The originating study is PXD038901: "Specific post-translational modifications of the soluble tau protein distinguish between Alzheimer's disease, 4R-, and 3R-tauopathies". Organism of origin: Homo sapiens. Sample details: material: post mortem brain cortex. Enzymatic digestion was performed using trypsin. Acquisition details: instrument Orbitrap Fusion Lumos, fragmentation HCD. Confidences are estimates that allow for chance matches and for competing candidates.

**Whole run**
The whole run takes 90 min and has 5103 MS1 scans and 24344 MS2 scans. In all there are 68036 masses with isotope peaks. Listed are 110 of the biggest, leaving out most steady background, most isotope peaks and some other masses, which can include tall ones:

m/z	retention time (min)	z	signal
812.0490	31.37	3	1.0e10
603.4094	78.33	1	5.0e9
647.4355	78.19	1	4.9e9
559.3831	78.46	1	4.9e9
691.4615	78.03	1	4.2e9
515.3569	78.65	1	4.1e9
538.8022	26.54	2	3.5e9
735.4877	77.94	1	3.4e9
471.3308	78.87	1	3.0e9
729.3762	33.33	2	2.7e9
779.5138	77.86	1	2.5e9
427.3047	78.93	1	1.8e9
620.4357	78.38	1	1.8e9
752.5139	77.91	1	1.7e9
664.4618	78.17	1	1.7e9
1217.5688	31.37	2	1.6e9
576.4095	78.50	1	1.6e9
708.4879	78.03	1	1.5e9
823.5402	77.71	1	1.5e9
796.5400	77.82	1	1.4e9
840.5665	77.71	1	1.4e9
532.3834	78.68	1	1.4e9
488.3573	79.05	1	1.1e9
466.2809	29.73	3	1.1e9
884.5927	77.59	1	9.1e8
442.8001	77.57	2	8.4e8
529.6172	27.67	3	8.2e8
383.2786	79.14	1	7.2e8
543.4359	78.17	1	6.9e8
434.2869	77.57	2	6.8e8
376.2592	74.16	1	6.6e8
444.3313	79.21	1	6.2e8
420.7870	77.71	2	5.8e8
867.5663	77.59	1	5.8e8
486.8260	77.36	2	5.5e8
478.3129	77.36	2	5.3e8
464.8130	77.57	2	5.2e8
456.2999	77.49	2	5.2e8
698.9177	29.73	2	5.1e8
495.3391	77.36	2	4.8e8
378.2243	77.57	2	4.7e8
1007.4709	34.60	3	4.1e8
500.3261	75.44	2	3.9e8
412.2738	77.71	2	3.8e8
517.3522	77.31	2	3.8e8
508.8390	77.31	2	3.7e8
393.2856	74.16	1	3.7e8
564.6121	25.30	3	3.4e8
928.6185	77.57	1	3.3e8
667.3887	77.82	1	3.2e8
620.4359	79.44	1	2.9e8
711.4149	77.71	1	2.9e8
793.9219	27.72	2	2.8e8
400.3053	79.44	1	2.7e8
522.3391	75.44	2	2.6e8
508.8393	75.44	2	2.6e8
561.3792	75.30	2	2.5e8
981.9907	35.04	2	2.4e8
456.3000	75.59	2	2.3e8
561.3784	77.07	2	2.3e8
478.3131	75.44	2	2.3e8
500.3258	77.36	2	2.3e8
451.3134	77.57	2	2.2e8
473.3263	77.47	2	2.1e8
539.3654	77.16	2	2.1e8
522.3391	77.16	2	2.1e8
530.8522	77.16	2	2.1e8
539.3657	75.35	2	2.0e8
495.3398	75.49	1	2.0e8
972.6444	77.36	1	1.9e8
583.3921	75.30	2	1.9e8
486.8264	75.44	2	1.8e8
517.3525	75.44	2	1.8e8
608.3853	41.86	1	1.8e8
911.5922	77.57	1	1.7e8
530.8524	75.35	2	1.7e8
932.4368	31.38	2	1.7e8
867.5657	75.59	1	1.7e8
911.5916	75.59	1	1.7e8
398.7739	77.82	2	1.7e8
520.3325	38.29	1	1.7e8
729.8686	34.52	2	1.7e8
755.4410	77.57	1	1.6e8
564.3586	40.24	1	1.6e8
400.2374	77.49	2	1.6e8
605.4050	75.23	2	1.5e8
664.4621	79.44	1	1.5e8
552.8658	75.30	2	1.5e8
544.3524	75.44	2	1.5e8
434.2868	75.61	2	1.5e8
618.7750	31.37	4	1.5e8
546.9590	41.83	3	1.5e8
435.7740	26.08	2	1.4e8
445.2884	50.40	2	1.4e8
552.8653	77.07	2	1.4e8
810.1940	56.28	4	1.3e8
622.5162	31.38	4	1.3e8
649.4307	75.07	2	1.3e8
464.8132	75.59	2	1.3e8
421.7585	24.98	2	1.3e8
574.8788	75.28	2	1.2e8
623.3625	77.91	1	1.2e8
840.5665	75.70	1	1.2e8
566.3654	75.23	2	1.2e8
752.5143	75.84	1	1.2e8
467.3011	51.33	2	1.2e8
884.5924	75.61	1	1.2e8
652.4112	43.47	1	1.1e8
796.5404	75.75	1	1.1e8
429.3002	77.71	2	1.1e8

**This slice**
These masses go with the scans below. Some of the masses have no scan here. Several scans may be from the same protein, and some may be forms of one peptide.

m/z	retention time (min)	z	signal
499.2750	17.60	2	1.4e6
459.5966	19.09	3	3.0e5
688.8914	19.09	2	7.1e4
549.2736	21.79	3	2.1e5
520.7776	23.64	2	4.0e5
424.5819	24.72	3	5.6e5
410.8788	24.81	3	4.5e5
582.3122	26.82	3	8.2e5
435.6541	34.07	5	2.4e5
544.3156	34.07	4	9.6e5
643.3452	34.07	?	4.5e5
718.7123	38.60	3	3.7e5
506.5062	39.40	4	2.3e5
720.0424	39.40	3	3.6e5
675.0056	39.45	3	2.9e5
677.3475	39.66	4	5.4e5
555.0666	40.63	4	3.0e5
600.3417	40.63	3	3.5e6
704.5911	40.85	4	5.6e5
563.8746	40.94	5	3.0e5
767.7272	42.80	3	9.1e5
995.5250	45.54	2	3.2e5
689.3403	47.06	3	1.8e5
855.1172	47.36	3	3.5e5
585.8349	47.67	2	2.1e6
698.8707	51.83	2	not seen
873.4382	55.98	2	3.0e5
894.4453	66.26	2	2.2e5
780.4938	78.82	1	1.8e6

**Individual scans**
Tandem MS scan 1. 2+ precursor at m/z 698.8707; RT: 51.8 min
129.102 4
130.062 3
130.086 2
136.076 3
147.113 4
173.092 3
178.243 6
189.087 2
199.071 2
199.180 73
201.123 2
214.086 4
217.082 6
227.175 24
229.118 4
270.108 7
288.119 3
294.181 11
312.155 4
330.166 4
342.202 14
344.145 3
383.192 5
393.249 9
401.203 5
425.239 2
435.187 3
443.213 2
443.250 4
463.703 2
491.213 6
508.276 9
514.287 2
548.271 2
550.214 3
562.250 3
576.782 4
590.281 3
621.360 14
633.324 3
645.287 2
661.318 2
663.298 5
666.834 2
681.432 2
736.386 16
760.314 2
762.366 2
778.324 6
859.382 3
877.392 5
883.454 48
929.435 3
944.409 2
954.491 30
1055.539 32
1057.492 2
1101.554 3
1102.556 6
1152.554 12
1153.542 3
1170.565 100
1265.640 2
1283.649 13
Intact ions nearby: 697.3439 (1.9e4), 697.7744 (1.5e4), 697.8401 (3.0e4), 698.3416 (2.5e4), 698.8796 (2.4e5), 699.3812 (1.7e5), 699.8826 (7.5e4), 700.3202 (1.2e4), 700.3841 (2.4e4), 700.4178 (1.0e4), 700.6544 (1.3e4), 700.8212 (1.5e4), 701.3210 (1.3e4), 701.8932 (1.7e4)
Best candidate: LLDTAFDLDVFK
Assignment confidence: very strong, 99%
Runners-up: none in contention
Source protein: 2-oxoglutarate dehydrogenase complex component E1 (OGDH, Q02218)
Marked peaks: 129.102 = y1-18; 130.086 = y1-17; 147.113 = y1; 173.092 = int TA; 189.087 = int DT-28; 199.071 = int DT-18; 199.180 = a2; 201.123 = int LD-28; 217.082 = int DT; 227.175 = b2; 229.118 = int LD; 270.108 = int DTA-18; 288.119 = int DTA; 294.181 = y2; 312.155 = int LDT-18; 330.166 = int LDT; 342.202 = b3; 344.145 = int DLD; 393.249 = y3; 401.203 = int LDTA; 425.239 = b4-18; 435.187 = int DTAF; 443.213 = int DLDV; 443.250 = b4; 491.213 = int FDLD; 508.276 = y4; 514.287 = b5; 576.782 = y10-18(2+); 621.360 = y5; 633.324 = y11-18(2+); 736.386 = y6; 883.454 = y7; 954.491 = y8; 1055.539 = y9; 1152.554 = y10-18; 1153.542 = y10-17; 1170.565 = y10; 1265.640 = y11-18; 1283.649 = y11

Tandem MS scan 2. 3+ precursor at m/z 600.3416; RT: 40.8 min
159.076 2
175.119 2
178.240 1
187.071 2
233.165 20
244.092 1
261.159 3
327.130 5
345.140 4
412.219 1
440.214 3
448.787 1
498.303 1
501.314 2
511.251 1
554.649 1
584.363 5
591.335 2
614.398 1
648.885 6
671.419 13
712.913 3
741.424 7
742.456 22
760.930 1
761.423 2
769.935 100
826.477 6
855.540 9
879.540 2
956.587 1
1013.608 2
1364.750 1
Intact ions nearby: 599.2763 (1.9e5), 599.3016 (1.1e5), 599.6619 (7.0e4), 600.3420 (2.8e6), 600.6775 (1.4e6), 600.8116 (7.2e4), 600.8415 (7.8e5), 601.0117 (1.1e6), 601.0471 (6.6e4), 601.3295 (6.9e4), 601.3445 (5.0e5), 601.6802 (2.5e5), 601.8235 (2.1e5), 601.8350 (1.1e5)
Best candidate: FIGGQESALPLREIIR
Assignment confidence: very strong, 99%
Runners-up: none in contention
Source protein: 2-oxoglutarate dehydrogenase complex component E1 (OGDH, Q02218)
Marked peaks: 159.076 = int SA; 175.119 = y1; 233.165 = a2; 261.159 = b2; 327.130 = int QES-18; 345.140 = int QES; 448.787 = y7(2+); 584.363 = y10(2+); 648.885 = y11(2+); 712.913 = y12(2+); 741.424 = y13(2+); 760.930 = y14-18(2+); 761.423 = y14-17(2+); 769.935 = y14(2+); 826.477 = y15(2+); 879.540 = y7-17

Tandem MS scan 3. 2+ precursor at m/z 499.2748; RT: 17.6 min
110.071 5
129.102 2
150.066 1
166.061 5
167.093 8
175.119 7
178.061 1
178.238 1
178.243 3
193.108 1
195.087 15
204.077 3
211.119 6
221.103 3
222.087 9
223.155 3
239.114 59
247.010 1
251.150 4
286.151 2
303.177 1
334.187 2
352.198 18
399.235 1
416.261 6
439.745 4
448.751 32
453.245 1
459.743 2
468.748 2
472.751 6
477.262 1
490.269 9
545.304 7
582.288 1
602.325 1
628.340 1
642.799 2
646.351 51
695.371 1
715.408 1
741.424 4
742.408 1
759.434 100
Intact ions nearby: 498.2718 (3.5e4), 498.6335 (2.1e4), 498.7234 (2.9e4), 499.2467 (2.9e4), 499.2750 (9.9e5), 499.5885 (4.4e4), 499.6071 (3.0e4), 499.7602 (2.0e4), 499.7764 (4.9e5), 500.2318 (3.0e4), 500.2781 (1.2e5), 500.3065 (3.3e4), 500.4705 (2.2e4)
Best candidate: THLTELQR
Assignment confidence: very strong, 99%
Runners-up: none in contention
Source protein: 2-oxoglutarate dehydrogenase complex component E1 (OGDH, Q02218)
Marked peaks: 110.071 = Imm-H; 175.119 = y1; 211.119 = a2; 221.103 = b2-18; 223.155 = int HL-28; 239.114 = b2; 251.150 = int HL; 286.151 = y2-17; 303.177 = y2; 334.187 = b3-18; 352.198 = b3; 399.235 = y3-17; 416.261 = y3; 439.745 = y7-18(2+); 448.751 = y7(2+); 453.245 = b4; 490.269 = p-18(2+); 545.304 = y4; 582.288 = b5; 628.340 = y5-18; 646.351 = y5; 695.371 = b6; 741.424 = y6-18; 742.408 = y6-17; 759.434 = y6

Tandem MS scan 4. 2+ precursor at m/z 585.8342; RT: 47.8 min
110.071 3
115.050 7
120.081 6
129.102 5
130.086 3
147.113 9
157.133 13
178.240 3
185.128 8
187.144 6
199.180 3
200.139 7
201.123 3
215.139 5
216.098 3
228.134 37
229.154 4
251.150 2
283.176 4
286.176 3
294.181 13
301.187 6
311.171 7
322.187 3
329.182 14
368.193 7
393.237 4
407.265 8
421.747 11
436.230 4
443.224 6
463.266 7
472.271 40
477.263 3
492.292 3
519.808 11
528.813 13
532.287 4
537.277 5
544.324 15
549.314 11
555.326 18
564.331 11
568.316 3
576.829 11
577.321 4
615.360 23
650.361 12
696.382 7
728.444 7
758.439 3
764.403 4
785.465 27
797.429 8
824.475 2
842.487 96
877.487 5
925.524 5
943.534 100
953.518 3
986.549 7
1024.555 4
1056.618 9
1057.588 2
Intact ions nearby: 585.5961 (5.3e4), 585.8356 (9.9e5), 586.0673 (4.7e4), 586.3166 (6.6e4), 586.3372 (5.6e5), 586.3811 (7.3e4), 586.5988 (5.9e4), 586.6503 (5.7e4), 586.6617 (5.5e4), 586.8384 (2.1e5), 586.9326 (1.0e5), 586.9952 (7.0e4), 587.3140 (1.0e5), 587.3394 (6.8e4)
Best candidate: [Carbamyl]-ALTGGIAHLFK
Assignment confidence: moderate, 80%
Runners-up: none in contention
Source protein: Dihydrolipoyl dehydrogenase, mitochondrial (DLD, P09622), if the peptide is right
Marked peaks: 110.071 = Imm-H; 115.050 = b1; 120.081 = Imm-F; 129.102 = y1-18; 130.086 = y1-17; 147.113 = y1; 157.133 = int IA-28; 185.128 = int IA; 187.144 = int LT-28; 200.139 = a2; 215.139 = int LT; 216.098 = int TGG; 228.134 = b2; 251.150 = int HL; 294.181 = y2; 301.187 = a3; 311.171 = b3-18; 322.187 = int IAH; 329.182 = b3; 368.193 = b4-18; 393.237 = y7(2+); 407.265 = y3; 421.747 = y8(2+); 443.224 = b5; 463.266 = y9-18(2+); 472.271 = y9(2+); 519.808 = y10-18(2+); 528.813 = y10(2+); 544.324 = y4; 576.829 = p-18(2+); 577.321 = p-17(2+); 615.360 = y5; 728.444 = y6; 764.403 = b8; 785.465 = y7; 842.487 = y8; 877.487 = b9; 925.524 = y9-18; 943.534 = y9; 1024.555 = b10; 1056.618 = y10

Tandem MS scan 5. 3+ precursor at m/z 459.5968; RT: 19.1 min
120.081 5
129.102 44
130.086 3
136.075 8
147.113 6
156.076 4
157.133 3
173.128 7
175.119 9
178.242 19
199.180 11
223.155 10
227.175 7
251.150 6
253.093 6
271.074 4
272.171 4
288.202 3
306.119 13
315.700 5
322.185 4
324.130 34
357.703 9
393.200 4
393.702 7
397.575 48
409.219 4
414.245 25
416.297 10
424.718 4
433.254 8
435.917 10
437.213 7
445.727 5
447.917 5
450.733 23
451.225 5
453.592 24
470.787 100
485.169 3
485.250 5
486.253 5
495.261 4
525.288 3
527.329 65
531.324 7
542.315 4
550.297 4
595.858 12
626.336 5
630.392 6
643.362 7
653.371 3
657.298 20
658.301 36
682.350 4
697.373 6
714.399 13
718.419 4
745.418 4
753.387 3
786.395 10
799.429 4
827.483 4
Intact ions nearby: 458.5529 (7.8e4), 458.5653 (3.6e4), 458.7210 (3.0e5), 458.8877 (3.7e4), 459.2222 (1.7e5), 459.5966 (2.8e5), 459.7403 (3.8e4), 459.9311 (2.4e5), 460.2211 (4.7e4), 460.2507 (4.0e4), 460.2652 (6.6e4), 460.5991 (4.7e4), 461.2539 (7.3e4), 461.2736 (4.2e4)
Best candidate: ADHIIIATGGRPR
Assignment confidence: very strong, 99%
Runners-up: none in contention
Source protein: Thioredoxin reductase 2, mitochondrial (TXNRD2, Q9NNW7)
Marked peaks: 175.119 = y1; 199.180 = int II-28; 223.155 = int HI-28; 227.175 = int II; 251.150 = int HI; 253.093 = int DH; 272.171 = y2; 306.119 = b3-18; 322.185 = y6(2+); 324.130 = b3; 357.703 = y7(2+); 397.575 = y11(3+); 409.219 = a4; 414.245 = y8(2+); 435.917 = y12(3+); 437.213 = b4; 453.592 = p-18(3+); 470.787 = y9(2+); 525.288 = y5-17; 527.329 = y10(2+); 542.315 = y5; 550.297 = b5; 595.858 = y11(2+); 626.336 = y6-17; 643.362 = y6; 653.371 = y12(2+); 697.373 = y7-17; 714.399 = y7; 827.483 = y8

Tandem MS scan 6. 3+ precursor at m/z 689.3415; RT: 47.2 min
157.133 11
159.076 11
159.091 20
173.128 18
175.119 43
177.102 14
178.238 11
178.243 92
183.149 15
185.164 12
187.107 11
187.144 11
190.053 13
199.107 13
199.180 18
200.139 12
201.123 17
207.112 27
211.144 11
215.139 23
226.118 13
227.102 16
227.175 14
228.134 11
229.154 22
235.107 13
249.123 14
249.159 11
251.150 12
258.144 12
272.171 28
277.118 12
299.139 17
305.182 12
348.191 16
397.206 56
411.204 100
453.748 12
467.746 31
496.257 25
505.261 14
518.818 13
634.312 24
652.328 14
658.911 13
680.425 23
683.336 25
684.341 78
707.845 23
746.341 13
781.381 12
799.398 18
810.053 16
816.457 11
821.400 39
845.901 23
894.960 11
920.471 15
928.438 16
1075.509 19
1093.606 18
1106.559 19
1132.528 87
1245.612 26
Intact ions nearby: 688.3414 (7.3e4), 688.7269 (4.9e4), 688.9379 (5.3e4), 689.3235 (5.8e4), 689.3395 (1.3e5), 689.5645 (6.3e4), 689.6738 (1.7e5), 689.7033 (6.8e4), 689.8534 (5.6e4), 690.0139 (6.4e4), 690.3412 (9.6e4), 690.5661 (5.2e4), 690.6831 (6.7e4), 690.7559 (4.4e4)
Best candidate: [Carbamyl]-GRQLADHLGFEFFEASAK
Assignment confidence: very weak, 35%
Runners-up: none in contention
Source protein: Ras-related protein Rab-3A (RAB3A, P20336), if the peptide is right
Marked peaks: 159.076 = int AS; 200.139 = y2-18; 201.123 = y2-17; 249.123 = int FE-28; 251.150 = int HL; 277.118 = int FE; 305.182 = y3; 411.204 = b7(2+); 467.746 = b8(2+); 496.257 = b9(2+); 505.261 = y5; 634.312 = b11(2+); 652.328 = y6; 683.336 = p-18(3+); 684.341 = b6; 707.845 = b12(2+); 781.381 = b13(2+); 799.398 = y7; 821.400 = b7; 845.901 = b14(2+); 928.438 = y8; 1075.509 = y9; 1132.528 = y10; 1245.612 = y11

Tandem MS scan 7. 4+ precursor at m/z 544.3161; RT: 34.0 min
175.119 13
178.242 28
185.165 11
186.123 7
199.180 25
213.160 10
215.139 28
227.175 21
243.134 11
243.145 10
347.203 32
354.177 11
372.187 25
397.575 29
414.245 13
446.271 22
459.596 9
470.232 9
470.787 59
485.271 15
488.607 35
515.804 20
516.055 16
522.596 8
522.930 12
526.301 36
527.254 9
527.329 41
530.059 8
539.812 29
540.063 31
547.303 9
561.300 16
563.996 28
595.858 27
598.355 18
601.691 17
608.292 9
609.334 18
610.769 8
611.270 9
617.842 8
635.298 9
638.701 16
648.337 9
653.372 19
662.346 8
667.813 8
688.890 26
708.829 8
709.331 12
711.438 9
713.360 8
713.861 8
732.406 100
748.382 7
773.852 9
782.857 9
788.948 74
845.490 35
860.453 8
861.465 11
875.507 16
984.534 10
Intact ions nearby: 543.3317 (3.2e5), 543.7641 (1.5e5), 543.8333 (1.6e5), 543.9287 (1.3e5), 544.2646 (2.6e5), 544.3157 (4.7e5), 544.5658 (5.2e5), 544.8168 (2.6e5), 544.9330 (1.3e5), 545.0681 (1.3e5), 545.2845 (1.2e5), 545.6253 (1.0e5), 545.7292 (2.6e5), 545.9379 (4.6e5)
Against scan 5, this peptide measures about 797.47 Da heavier. Shared peaks include scan 5's y1, y8(2+), y9(2+), y10(2+), y11(2+), y11(3+) and y12(2+).
Best candidate: GGKEILLSADHIIIATGGRPR
Assignment confidence: very strong, 99%
Runners-up: none in contention
Source protein: Thioredoxin reductase 2, mitochondrial (TXNRD2, Q9NNW7)
Marked peaks: 175.119 = y1; 186.123 = int GK; 199.180 = int IL-28; 215.139 = int EI-28; 227.175 = int IL; 243.134 = int EI; 243.145 = b3; 354.177 = b4-18; 372.187 = b4; 397.575 = y11(3+); 414.245 = y8(2+); 459.596 = y13(3+); 470.787 = y9(2+); 485.271 = b5; 488.607 = y14(3+); 515.804 = y19(4+); 516.055 = y19(4+) 13C; 526.301 = y15(3+); 527.329 = y10(2+); 530.059 = y20(4+); 539.812 = p-18(4+); 540.063 = p-17(4+); 561.300 = b11(2+); 595.858 = y11(2+); 598.355 = b6; 601.691 = y17(3+); 609.334 = b12-17(2+); 617.842 = b12(2+); 653.372 = y12(2+); 688.890 = y13(2+); 711.438 = b7; 732.406 = y14(2+); 788.948 = y15(2+); 984.534 = b10

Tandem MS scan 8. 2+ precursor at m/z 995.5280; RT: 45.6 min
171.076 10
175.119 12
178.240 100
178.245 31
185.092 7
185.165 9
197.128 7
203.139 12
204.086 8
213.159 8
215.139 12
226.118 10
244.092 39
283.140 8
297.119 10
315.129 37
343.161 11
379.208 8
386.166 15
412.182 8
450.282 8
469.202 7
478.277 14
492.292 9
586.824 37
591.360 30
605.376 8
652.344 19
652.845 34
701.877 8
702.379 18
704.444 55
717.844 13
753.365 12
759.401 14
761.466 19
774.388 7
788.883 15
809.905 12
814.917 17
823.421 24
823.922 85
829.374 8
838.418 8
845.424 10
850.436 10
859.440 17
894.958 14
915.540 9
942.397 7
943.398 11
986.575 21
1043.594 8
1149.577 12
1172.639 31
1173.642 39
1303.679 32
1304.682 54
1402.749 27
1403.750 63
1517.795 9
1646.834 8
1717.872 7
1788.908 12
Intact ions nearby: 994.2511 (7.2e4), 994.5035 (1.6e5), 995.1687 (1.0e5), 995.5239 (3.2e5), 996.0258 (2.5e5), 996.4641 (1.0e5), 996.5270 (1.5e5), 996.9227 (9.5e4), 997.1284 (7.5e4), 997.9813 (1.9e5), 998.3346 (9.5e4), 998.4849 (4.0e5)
Best candidate: VLGAHILGPGAGEMVNEAALA
Assignment confidence: very strong, 99%
Runners-up: none in contention
Source protein: Dihydrolipoyl dehydrogenase, mitochondrial (DLD, P09622)
Marked peaks: 185.165 = a2; 203.139 = y2; 213.159 = b2; 226.118 = int PGA; 283.140 = int GPGA; 297.119 = int NEA-18; 315.129 = int NEA; 343.161 = int VNE; 379.208 = int LGAH; 386.166 = int NEAA; 412.182 = int PGAGE; 450.282 = a5; 478.277 = b5; 586.824 = b13(2+); 591.360 = b6; 652.344 = b14(2+); 701.877 = b15(2+); 704.444 = b7; 761.466 = b8; 823.421 = b17(2+); 915.540 = b10; 986.575 = b11; 1043.594 = b12; 1172.639 = b13; 1173.642 = b13 13C; 1303.679 = b14; 1402.749 = b15

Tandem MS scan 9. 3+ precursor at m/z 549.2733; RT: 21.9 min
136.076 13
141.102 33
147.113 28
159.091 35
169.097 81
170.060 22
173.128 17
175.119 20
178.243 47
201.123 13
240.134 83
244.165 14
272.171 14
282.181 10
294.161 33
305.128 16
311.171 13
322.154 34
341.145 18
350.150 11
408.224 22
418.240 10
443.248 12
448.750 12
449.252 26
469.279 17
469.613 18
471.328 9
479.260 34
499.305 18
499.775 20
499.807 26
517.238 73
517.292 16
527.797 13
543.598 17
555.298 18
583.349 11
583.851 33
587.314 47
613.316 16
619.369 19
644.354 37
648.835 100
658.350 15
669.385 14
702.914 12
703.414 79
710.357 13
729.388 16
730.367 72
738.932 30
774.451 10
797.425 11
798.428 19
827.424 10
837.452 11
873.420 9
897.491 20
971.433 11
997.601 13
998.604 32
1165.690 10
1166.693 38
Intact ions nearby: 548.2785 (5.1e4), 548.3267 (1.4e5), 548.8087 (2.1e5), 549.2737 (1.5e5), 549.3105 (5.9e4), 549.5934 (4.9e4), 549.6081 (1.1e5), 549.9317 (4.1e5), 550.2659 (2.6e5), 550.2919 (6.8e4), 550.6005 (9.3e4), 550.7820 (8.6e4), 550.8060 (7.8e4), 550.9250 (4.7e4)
Best candidate: WYAGRDPAAAPATGNK
Assignment confidence: very strong, 99%
Runners-up: none in contention
Source protein: 2-oxoglutarate dehydrogenase complex component E1 (OGDH, Q02218)
Marked peaks: 136.076 = Imm-Y; 147.113 = y1; 159.091 = Imm-W; 240.134 = int PAA; 294.161 = y6(2+); 311.171 = int PAAA; 322.154 = a2; 350.150 = b2; 408.224 = int PAAAP; 479.260 = int PAAAPA; 543.598 = p-17(3+); 587.314 = y6; 613.316 = y13(2+); 648.835 = y14(2+); 658.350 = y7; 729.388 = y8; 730.367 = y15(2+); 971.433 = b9-17

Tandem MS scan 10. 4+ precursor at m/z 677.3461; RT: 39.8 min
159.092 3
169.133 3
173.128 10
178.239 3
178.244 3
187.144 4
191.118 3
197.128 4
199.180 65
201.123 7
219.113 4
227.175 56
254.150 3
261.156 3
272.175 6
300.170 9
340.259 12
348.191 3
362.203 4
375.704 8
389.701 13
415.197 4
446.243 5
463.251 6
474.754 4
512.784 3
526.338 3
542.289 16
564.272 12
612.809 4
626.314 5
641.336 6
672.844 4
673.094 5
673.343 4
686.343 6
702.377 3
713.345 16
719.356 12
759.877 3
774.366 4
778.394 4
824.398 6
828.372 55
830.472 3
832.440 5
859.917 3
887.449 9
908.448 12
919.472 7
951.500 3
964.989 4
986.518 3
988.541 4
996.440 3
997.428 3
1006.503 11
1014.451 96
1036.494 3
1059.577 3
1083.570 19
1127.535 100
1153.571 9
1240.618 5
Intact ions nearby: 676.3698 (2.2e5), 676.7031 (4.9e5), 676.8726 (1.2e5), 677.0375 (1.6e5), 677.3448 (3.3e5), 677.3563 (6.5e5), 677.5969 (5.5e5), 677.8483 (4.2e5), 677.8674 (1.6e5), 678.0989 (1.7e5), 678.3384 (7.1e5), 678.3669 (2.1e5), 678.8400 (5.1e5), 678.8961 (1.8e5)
Best candidate: GRQLADHLGFEFFEASAKDNINVK
Assignment confidence: strong, 90%
Runners-up: none in contention
Source protein: Ras-related protein Rab-3A (RAB3A, P20336)
Marked peaks: 389.701 = b7(2+); 446.243 = b8(2+); 474.754 = b9(2+); 612.809 = b11(2+); 641.336 = b6; 672.844 = p-18(4+); 673.094 = p-17(4+); 673.343 = p-17(4+) 13C; 686.343 = b12(2+); 702.377 = y6; 759.877 = b13(2+); 778.394 = b7; 824.398 = b14(2+); 830.472 = y7; 859.917 = b15(2+); 908.448 = y16(2+); 964.989 = y17(2+); 988.541 = y9; 1059.577 = y10
Probably mixed in: LIIWDSYTTNK (2+), giving 227.175 = b2; 261.156 = y2; 340.259 = b3; 362.203 = y3; 463.251 = y4; 526.338 = b4; 626.314 = y5; 713.345 = y6; 828.372 = y7; 1014.451 = y8; 1127.535 = y9; 1240.618 = y10

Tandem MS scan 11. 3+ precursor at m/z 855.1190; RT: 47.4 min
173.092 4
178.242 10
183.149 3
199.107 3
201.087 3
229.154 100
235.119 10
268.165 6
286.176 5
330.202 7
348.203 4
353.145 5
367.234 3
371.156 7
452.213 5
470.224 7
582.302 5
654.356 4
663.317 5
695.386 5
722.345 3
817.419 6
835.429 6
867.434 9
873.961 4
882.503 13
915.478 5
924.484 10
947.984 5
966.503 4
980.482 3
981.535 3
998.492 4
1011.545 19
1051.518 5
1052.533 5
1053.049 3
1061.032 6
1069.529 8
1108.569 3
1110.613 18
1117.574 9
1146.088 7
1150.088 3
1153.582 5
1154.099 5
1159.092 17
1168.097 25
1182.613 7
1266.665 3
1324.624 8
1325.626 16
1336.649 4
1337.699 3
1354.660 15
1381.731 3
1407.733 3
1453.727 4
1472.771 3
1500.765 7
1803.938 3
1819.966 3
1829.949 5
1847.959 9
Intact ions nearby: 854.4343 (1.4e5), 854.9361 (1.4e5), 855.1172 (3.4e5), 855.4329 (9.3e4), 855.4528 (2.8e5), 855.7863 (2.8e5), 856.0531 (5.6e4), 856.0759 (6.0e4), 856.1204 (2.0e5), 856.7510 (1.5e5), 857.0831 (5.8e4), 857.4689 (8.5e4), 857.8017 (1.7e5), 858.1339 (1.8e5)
Best candidate: EATSVPHIYAIGDVVEGRPELTPI
Assignment confidence: very strong, 99%
Runners-up: none in contention
Source protein: Thioredoxin reductase 2, mitochondrial (TXNRD2, Q9NNW7)
Marked peaks: 173.092 = a2; 199.107 = int TP; 201.087 = b2; 229.154 = y2; 235.119 = int PH; 330.202 = y3; 348.203 = int PHI; 371.156 = b4-18; 470.224 = b5-18; 582.302 = int PHIYA; 695.386 = int PHIYAI; 722.345 = b7; 817.419 = b8-18; 835.429 = b8; 882.503 = y8; 947.984 = b18(2+); 980.482 = b9-18; 998.492 = b9; 1011.545 = y9; 1051.518 = b10-18; 1061.032 = b20(2+); 1069.529 = b10; 1108.569 = b21-18(2+); 1110.613 = y10; 1117.574 = b21(2+); 1159.092 = b22-18(2+); 1168.097 = b22(2+); 1182.613 = b11; 1336.649 = b13-18; 1354.660 = b13; 1381.731 = y13; 1453.727 = b14

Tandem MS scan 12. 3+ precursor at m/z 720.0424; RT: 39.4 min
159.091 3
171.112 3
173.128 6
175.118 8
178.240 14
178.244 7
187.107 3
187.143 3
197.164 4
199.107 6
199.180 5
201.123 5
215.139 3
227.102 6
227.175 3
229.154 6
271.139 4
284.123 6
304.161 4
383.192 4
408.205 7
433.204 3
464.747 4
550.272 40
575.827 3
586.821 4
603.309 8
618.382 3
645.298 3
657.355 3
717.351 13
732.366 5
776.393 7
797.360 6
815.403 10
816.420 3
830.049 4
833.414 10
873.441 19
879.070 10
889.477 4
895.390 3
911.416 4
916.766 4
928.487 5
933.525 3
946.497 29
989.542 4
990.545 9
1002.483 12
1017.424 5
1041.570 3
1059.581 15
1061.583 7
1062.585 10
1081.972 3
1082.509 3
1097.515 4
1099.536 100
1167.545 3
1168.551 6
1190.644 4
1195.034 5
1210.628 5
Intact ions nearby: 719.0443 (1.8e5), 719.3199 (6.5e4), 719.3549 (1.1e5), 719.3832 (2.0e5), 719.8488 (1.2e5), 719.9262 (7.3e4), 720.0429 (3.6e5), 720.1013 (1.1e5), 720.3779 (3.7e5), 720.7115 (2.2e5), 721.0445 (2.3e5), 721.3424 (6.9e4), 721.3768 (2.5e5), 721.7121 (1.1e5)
Best candidate: AVGKDNFTLIPEGVNGIEER
Assignment confidence: very strong, 99%
Runners-up: none in contention
Source protein: Dihydropyrimidinase-related protein 1 (CRMP1, Q14194)
Marked peaks: 171.112 = b2; 175.118 = y1; 187.143 = int TL-28; 199.107 = int PE-28; 199.180 = int LI-28; 215.139 = int TL; 227.102 = int PE; 227.175 = int LI; 271.139 = int GVN; 284.123 = int PEG; 304.161 = y2; 383.192 = int PEGV; 408.205 = b8-18(2+); 433.204 = y3; 464.747 = b9-18(2+); 550.272 = y10(2+); 603.309 = y5; 717.351 = y6; 732.366 = b7; 815.403 = b8-18; 816.420 = y7; 833.414 = b8; 873.441 = y8; 928.487 = b9-18; 946.497 = b9; 1002.483 = y9; 1041.570 = b10-18; 1059.581 = b10; 1082.509 = y10-17; 1099.536 = y10

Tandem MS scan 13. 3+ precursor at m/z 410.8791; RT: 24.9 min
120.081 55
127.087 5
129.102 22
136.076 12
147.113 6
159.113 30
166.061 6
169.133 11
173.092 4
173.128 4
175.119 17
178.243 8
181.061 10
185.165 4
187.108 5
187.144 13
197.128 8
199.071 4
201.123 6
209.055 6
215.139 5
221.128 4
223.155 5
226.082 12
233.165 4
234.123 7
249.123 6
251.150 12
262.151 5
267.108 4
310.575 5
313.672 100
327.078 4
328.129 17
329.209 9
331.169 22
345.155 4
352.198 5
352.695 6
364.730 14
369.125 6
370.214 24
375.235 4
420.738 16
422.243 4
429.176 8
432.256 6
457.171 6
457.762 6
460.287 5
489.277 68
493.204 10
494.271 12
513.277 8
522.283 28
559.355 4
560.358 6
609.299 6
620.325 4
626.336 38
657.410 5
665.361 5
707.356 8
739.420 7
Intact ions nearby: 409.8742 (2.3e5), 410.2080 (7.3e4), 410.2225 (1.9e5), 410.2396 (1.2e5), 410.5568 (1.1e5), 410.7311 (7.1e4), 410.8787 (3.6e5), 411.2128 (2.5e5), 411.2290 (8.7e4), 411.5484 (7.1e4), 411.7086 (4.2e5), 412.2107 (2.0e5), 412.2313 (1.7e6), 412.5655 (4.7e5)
Best candidate: ENFTIHGGLSR
Assignment confidence: very strong, 99%
Runners-up: none in contention
Source protein: 2-oxoglutarate dehydrogenase complex component E1 (OGDH, Q02218)
Marked peaks: 120.081 = Imm-F; 173.128 = int LS-28; 175.119 = y1; 187.144 = int TI-28; 197.128 = int TI-18; 201.123 = int LS; 215.139 = int TI; 221.128 = int FT-28; 223.155 = int IH-28; 226.082 = b2-18; 249.123 = int FT; 251.150 = int IH; 262.151 = y2; 313.672 = y6(2+); 352.198 = int TIH; 370.214 = y7(2+); 375.235 = y3; 420.738 = y8(2+); 432.256 = y4; 489.277 = y5; 494.271 = y9(2+); 626.336 = y6; 739.420 = y7

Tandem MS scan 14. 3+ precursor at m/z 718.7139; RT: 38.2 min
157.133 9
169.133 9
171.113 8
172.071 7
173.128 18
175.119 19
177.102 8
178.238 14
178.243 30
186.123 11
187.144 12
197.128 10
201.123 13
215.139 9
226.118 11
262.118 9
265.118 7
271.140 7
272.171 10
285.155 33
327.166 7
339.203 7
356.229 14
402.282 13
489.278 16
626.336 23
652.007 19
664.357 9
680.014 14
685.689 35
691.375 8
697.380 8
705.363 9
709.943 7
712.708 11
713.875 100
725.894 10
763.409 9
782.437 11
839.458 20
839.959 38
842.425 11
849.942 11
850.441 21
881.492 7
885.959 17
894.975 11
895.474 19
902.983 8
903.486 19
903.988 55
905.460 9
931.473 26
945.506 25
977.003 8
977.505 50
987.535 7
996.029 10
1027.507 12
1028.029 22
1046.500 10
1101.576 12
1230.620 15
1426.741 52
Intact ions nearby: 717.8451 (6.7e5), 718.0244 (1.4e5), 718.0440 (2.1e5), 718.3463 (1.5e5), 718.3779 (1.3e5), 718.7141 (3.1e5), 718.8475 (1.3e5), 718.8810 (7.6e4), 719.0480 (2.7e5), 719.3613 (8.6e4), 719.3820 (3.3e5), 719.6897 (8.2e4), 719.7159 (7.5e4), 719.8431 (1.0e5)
Compared with scan 13, the neutral mass is about 923.50 Da heavier. Shared peaks include scan 13's y1, y5 and y6.
Best candidate: IGNVASSVPVENFTIHGGLSR
Assignment confidence: very strong, 99%
Runners-up: none in contention
Source protein: 2-oxoglutarate dehydrogenase complex component E1 (OGDH, Q02218)
Marked peaks: 171.113 = b2; 175.119 = y1; 271.140 = int GNV; 285.155 = b3; 489.278 = y5; 626.336 = y6; 705.363 = y13-17(2+); 712.708 = p-18(3+); 713.875 = y13(2+); 763.409 = y14(2+); 850.441 = y16(2+); 885.959 = y17(2+); 987.535 = y9; 1101.576 = y10; 1230.620 = y11; 1426.741 = y13

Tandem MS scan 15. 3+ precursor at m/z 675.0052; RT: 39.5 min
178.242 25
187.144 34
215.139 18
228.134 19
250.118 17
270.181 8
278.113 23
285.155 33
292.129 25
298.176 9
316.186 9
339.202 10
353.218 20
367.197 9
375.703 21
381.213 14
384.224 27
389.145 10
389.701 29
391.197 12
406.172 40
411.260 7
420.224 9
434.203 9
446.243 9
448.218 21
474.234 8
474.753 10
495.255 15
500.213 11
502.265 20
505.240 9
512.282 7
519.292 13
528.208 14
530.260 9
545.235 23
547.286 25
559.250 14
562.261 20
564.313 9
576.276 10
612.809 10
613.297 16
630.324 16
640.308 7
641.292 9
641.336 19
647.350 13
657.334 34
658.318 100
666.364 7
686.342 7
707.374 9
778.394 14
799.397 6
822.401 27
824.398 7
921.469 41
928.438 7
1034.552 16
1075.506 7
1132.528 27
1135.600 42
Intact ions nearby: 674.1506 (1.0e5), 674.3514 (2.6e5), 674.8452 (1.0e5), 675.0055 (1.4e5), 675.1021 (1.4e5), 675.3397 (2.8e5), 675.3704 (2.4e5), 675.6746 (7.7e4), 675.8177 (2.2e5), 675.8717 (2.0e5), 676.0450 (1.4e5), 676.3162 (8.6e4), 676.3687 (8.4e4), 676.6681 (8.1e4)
Compared with scan 10, this peptide measures about 683.36 Da lighter. Recurring here: that scan's b6, b7, b7(2+), b8(2+), b9(2+), b11(2+), b12(2+) and b14(2+).
Best candidate: GRQLADHLGFEFFEASAK
Assignment confidence: strong, 90%
Runners-up: none in contention
Source protein: Ras-related protein Rab-3A (RAB3A, P20336)
Marked peaks: 389.701 = b7(2+); 391.197 = y7-18(2+); 446.243 = b8(2+); 474.753 = b9(2+); 612.809 = b11(2+); 641.336 = b6; 686.342 = b12(2+); 778.394 = b7; 799.397 = y7; 824.398 = b14(2+); 928.438 = y8; 1075.506 = y9; 1132.528 = y10
Probably mixed in: TLTIVDTGIGMTK (2+), giving 215.139 = b2; 316.186 = b3; 707.374 = y7; 822.401 = y8; 921.469 = y9; 1034.552 = y10; 1135.600 = y11

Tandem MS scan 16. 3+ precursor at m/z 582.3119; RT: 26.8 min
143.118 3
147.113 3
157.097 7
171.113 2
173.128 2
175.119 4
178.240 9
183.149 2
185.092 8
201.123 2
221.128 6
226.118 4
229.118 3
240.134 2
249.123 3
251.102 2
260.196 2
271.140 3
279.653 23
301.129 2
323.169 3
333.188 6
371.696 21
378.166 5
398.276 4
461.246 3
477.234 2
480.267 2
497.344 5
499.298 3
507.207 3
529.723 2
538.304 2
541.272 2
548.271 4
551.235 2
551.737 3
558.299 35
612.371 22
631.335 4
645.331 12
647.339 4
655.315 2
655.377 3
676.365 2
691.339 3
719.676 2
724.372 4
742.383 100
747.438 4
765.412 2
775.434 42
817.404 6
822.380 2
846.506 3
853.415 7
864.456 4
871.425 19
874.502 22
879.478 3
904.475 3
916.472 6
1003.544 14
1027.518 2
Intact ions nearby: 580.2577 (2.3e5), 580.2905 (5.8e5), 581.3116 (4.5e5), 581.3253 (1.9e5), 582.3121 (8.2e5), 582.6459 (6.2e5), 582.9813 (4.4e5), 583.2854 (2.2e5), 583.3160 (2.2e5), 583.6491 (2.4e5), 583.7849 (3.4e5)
Best candidate: KVAVVDYVEPSPQGTR
Assignment confidence: very strong, 99%
Runners-up: none in contention
Source protein: Thioredoxin reductase 2, mitochondrial (TXNRD2, Q9NNW7)
Marked peaks: 143.118 = int VA-28; 157.097 = int PS-28; 171.113 = int VA; 175.119 = y1; 185.092 = int PS; 201.123 = int VE-28; 226.118 = int PQ; 229.118 = int VE; 271.140 = y5-17(2+); 279.653 = y5(2+); 323.169 = y6(2+); 333.188 = y3; 371.696 = y7(2+); 378.166 = int VDY; 398.276 = b4; 461.246 = y4; 477.234 = y9-17(2+); 497.344 = b5; 507.207 = int DYVE; 541.272 = y5-17; 558.299 = y5; 612.371 = b6; 645.331 = y6; 724.372 = y7-18; 742.383 = y7; 747.438 = a7; 775.434 = b7; 846.506 = a8; 853.415 = y8-18; 871.425 = y8; 874.502 = b8; 1003.544 = b9

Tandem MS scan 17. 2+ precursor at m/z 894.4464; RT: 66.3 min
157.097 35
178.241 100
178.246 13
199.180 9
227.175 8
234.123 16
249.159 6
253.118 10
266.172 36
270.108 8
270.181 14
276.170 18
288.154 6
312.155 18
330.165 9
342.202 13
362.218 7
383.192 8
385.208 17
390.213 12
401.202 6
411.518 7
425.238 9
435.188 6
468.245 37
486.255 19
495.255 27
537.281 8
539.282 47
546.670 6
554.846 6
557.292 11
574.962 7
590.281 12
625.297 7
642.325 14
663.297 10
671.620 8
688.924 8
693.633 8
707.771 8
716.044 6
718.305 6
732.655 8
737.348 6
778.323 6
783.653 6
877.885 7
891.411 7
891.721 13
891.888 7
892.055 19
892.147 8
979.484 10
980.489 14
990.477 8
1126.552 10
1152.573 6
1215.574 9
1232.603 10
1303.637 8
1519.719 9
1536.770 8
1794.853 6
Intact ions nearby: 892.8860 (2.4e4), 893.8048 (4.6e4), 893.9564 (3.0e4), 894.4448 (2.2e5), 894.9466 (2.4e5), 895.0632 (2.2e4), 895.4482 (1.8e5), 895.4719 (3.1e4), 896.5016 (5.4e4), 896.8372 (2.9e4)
Best candidate: [Carbamyl]-LLDTAFDLDVFKNFS
Assignment confidence: strong, 90%
Runners-up: none in contention
Source protein: 2-oxoglutarate dehydrogenase complex component E1 (OGDH, Q02218)
Marked peaks: 157.097 = b1; 253.118 = y2; 270.181 = b2; 312.155 = int LDT-18; 330.165 = int LDT; 385.208 = b3; 390.213 = int FKN; 401.202 = int LDTA; 435.188 = int DTAF; 468.245 = b4-18; 486.255 = b4; 495.255 = y4; 537.281 = int FKNF; 539.282 = b5-18; 557.292 = b5; 625.297 = y5-17; 642.325 = y5

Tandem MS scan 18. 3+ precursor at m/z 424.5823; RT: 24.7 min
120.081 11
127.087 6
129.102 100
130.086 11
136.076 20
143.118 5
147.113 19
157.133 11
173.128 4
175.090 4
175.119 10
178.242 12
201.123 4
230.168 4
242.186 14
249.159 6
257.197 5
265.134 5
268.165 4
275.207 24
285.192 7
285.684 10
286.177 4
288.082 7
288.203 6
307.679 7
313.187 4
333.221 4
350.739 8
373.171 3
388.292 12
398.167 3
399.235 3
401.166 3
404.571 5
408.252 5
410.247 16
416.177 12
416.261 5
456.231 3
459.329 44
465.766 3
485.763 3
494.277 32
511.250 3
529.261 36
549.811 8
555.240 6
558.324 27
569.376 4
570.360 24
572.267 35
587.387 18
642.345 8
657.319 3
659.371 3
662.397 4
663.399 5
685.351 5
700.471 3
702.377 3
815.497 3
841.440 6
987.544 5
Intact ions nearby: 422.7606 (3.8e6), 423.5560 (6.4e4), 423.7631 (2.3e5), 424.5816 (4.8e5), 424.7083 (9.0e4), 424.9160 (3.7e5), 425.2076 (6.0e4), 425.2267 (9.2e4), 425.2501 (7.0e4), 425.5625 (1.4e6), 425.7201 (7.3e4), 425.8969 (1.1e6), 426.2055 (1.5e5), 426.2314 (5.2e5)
Best candidate: IQSQDIKALQK
Assignment confidence: strong, 90%
Runners-up: none in contention
Source protein: Isoform B of POU domain, class 5, transcription factor 1 (POU5F1, Q01860-2)
Marked peaks: 129.102 = y1-18; 130.086 = y1-17; 147.113 = y1; 285.684 = y5-17(2+); 313.187 = int ALQ; 350.739 = y6(2+); 408.252 = y7(2+); 555.240 = b5-17; 570.360 = y5-17; 572.267 = b5; 587.387 = y5; 685.351 = b6; 700.471 = y6; 815.497 = y7

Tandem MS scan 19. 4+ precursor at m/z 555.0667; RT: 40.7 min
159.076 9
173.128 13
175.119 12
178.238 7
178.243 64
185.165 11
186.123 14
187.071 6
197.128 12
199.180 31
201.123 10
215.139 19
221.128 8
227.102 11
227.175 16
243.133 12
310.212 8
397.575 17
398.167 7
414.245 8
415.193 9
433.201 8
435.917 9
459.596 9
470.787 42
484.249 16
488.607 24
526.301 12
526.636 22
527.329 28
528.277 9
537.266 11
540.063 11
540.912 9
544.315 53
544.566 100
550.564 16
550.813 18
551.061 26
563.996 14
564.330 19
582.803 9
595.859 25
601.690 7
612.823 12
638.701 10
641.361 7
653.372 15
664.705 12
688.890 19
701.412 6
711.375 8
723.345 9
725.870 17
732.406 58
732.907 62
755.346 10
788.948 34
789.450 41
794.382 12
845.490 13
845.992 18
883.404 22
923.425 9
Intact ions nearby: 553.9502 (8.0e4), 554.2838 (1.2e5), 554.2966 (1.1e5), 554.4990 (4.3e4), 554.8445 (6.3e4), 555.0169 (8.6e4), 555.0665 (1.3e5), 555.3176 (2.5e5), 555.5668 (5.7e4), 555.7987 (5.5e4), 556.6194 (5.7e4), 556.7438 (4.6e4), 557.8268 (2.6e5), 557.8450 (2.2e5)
Relative to scan 7, this peptide measures about 43.00 Da heavier. Recurring here: scan 7's y12(2+), y13(2+), y13(3+), y14(2+), y14(3+), y15(2+), y15(3+) and y17(3+). Shifted by that mass, divided by the ion's charge: that scan's b4 to 415.193, b5 to 528.277, b6 to 641.361, b11(2+) to 582.803.
Best candidate: [Carbamyl]-GGKEILLSADHIIIATGGRPR
Assignment confidence: weak, 55%
Runners-up: GGK[Carbamyl]EILLSADHIIIATGGRPR [very weak, 10%]
The peaks do not settle the modification site.
Source protein: Thioredoxin reductase 2, mitochondrial (TXNRD2, Q9NNW7), if the peptide is right
Marked peaks for the leading candidate: 175.119 = y1; 397.575 = y11(3+); 398.167 = b4-17; 414.245 = y8(2+); 415.193 = b4; 435.917 = y12(3+); 459.596 = y13(3+); 470.787 = y9(2+); 488.607 = y14(3+); 526.301 = y15(3+); 526.636 = y15(3+) 13C; 527.329 = y10(2+); 528.277 = b5; 550.564 = p-18(4+); 550.813 = p-17(4+); 551.061 = p-17(4+) 13C; 563.996 = y16(3+); 564.330 = y16(3+) 13C; 582.803 = b11(2+); 595.859 = y11(2+); 601.690 = y17(3+); 641.361 = b6; 653.372 = y12(2+); 688.890 = y13(2+); 732.406 = y14(2+); 732.907 = y14(2+) 13C; 788.948 = y15(2+); 789.450 = y15(2+) 13C; 845.490 = y16(2+); 845.992 = y16(2+) 13C

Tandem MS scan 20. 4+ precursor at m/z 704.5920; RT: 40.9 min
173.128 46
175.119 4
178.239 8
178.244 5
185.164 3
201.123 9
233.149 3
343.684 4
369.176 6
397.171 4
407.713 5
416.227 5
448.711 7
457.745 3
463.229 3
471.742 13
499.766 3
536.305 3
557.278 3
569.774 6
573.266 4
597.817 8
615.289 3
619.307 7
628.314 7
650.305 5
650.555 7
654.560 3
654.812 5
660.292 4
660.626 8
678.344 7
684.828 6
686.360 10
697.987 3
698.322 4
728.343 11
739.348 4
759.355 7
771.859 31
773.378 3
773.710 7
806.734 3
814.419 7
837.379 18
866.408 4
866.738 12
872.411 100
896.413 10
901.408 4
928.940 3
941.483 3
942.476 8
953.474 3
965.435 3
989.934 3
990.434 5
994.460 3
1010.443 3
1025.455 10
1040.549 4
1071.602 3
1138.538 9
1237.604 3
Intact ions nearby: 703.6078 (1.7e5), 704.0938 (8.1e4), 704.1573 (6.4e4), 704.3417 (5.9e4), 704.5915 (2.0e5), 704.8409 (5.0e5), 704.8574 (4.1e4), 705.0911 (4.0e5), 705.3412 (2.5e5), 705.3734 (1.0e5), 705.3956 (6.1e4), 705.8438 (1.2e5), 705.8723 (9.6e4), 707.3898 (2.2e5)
Best candidate: SIPLRGFDQQMSSMVIEHMASHGTR
Assignment confidence: very strong, 99%
Runners-up: none in contention
Source protein: Thioredoxin reductase 2, mitochondrial (TXNRD2, Q9NNW7)
Marked peaks: 173.128 = a2; 175.119 = y1; 201.123 = b2; 448.711 = y8(2+); 557.278 = y5; 569.774 = y10(2+); 619.307 = y11(2+); 628.314 = y6; 654.560 = y23(4+); 654.812 = y23(4+) 13C; 684.828 = y12(2+); 686.360 = int PLRGFD; 728.343 = y13(2+); 759.355 = y7; 771.859 = y14(2+); 837.379 = y15(2+); 872.411 = y23(3+); 896.413 = y8; 901.408 = y16(2+); 965.435 = y17(2+); 1025.455 = y9; 1138.538 = y10; 1237.604 = y11

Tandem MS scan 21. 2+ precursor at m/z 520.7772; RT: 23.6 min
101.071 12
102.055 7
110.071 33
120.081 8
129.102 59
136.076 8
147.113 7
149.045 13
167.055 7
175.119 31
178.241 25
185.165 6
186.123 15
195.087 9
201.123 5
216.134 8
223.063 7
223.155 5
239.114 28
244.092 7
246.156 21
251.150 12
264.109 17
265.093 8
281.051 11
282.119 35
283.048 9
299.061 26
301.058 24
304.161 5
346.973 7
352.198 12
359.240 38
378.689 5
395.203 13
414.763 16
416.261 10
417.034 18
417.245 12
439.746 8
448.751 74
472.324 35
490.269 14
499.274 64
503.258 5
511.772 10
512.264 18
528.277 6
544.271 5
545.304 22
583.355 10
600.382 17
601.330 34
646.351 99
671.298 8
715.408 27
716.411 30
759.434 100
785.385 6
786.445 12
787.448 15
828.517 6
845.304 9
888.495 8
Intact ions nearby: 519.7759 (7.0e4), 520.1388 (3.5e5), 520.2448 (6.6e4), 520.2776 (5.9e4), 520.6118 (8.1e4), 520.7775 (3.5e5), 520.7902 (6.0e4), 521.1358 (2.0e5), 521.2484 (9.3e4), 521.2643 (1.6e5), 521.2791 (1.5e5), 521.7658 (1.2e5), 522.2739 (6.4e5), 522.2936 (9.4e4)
Relative to scan 3, this peptide measures about 43.00 Da heavier. The peaks in common include that scan's y1, y3, y4, y5, y6 and y7(2+). Shifted by that mass: that scan's b2 to 282.119, b3 to 395.203.
Best candidate: [Carbamyl]-THLTELQR
Assignment confidence: strong, 90%
Runners-up: none in contention
Source protein: 2-oxoglutarate dehydrogenase complex component E1 (OGDH, Q02218)
Marked peaks: 101.071 = Imm-Q; 102.055 = Imm-E; 110.071 = Imm-H; 175.119 = y1; 264.109 = b2-18; 282.119 = b2; 352.198 = int HLT; 395.203 = b3; 416.261 = y3; 439.746 = y7-18(2+); 448.751 = y7(2+); 511.772 = p-18(2+); 512.264 = p-17(2+); 528.277 = y4-17; 545.304 = y4; 646.351 = y5; 759.434 = y6

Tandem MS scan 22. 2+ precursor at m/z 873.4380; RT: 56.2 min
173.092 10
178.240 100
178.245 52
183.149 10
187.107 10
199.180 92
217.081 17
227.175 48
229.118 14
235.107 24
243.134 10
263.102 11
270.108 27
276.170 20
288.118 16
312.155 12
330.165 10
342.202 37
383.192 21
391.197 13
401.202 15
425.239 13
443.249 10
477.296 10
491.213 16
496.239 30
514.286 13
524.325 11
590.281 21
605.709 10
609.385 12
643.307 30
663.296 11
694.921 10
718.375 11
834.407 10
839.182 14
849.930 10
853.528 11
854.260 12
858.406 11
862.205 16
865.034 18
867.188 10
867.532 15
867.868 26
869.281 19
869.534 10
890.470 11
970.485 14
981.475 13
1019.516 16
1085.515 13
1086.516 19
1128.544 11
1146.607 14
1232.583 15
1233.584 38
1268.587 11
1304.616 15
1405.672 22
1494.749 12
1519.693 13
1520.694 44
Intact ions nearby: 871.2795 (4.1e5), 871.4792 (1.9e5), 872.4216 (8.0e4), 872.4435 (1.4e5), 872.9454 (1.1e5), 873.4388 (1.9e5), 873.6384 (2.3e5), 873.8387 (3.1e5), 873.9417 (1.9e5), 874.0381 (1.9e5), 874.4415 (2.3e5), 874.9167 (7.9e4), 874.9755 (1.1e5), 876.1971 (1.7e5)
Compared with scan 1, this peptide measures about 349.13 Da heavier. Shared peaks include that scan's b2, b3, b4 and b5. Shifted by that mass: that scan's y1 to 496.239 (y4 here), y2 to 643.307 (y5 here), y5 to 970.485 (y8 here), y6 to 1085.515 (y9 here), y7 to 1232.583 (y10 here).
Best candidate: LLDTAFDLDVFKN[Deamidated]FS
Assignment confidence: very strong, 98%
Runners-up: none in contention
Source protein: 2-oxoglutarate dehydrogenase complex component E1 (OGDH, Q02218)
Marked peaks: 199.180 = a2; 227.175 = b2; 235.107 = y2-18; 270.108 = int DTA-18; 288.118 = int DTA; 312.155 = int LDT-18; 330.165 = int LDT; 342.202 = b3; 391.197 = int FKN[Deamidated]; 401.202 = int LDTA; 425.239 = b4-18; 443.249 = b4; 491.213 = int FDLD; 496.239 = y4; 514.286 = b5; 643.307 = y5; 970.485 = y8; 1085.515 = y9; 1232.583 = y10; 1519.693 = y13

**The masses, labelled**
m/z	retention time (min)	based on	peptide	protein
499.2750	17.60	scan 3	THLTELQR	OGDH
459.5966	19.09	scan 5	ADHIIIATGGRPR	TXNRD2
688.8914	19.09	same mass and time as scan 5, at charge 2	ADHIIIATGGRPR	TXNRD2
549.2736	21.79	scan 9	WYAGRDPAAAPATGNK	OGDH
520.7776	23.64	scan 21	[Carbamyl]-THLTELQR	OGDH
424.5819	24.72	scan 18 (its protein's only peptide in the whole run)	IQSQDIKALQK	POU5F1 (rests on one peptide)
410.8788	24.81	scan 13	ENFTIHGGLSR	OGDH
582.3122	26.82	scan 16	KVAVVDYVEPSPQGTR	TXNRD2
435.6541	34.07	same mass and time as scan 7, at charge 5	GGKEILLSADHIIIATGGRPR	TXNRD2
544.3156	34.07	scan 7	GGKEILLSADHIIIATGGRPR	TXNRD2
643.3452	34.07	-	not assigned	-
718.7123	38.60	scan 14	IGNVASSVPVENFTIHGGLSR	OGDH
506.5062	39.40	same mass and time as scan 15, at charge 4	GRQLADHLGFEFFEASAK	RAB3A
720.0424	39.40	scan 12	AVGKDNFTLIPEGVNGIEER	CRMP1
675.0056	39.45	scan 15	GRQLADHLGFEFFEASAK	RAB3A
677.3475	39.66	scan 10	GRQLADHLGFEFFEASAKDNINVK	RAB3A
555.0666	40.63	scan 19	[Carbamyl]-GGKEILLSADHIIIATGGRPR (uncertain)	TXNRD2, if the peptide is right
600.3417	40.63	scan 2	FIGGQESALPLREIIR	OGDH
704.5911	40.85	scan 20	SIPLRGFDQQMSSMVIEHMASHGTR	TXNRD2
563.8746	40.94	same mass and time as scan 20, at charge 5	SIPLRGFDQQMSSMVIEHMASHGTR	TXNRD2
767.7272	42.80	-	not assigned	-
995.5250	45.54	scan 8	VLGAHILGPGAGEMVNEAALA	DLD
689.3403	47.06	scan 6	[Carbamyl]-GRQLADHLGFEFFEASAK (only a guess)	RAB3A, if the peptide is right
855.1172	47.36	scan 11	EATSVPHIYAIGDVVEGRPELTPI	TXNRD2
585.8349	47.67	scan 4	[Carbamyl]-ALTGGIAHLFK (uncertain)	DLD, if the peptide is right
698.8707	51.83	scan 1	LLDTAFDLDVFK	OGDH
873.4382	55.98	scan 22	LLDTAFDLDVFKN[Deamidated]FS	OGDH
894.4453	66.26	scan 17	[Carbamyl]-LLDTAFDLDVFKNFS	OGDH
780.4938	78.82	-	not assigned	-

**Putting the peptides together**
- Scans 1, 2, 3, 9, 13, 14, 17, 21 and 22: 7 peptides of 2-oxoglutarate dehydrogenase complex component E1 (OGDH, Q02218). These scans cover residues 193-208, 617-637, 984-999 and 1001-1023 of its 1023 residues.
- Scans 5, 7, 11, 16 and 20: 5 peptides of Thioredoxin reductase 2, mitochondrial (TXNRD2, Q9NNW7). These scans cover residues 64-79, 173-193, 250-274 and 347-370 of its 524 residues. Scan 19 may belong here too.
- Scans 10 and 15: 2 peptides of Ras-related protein Rab-3A (RAB3A, P20336). These scans cover residues 150-173 of its 220 residues. Scan 6 may belong here too.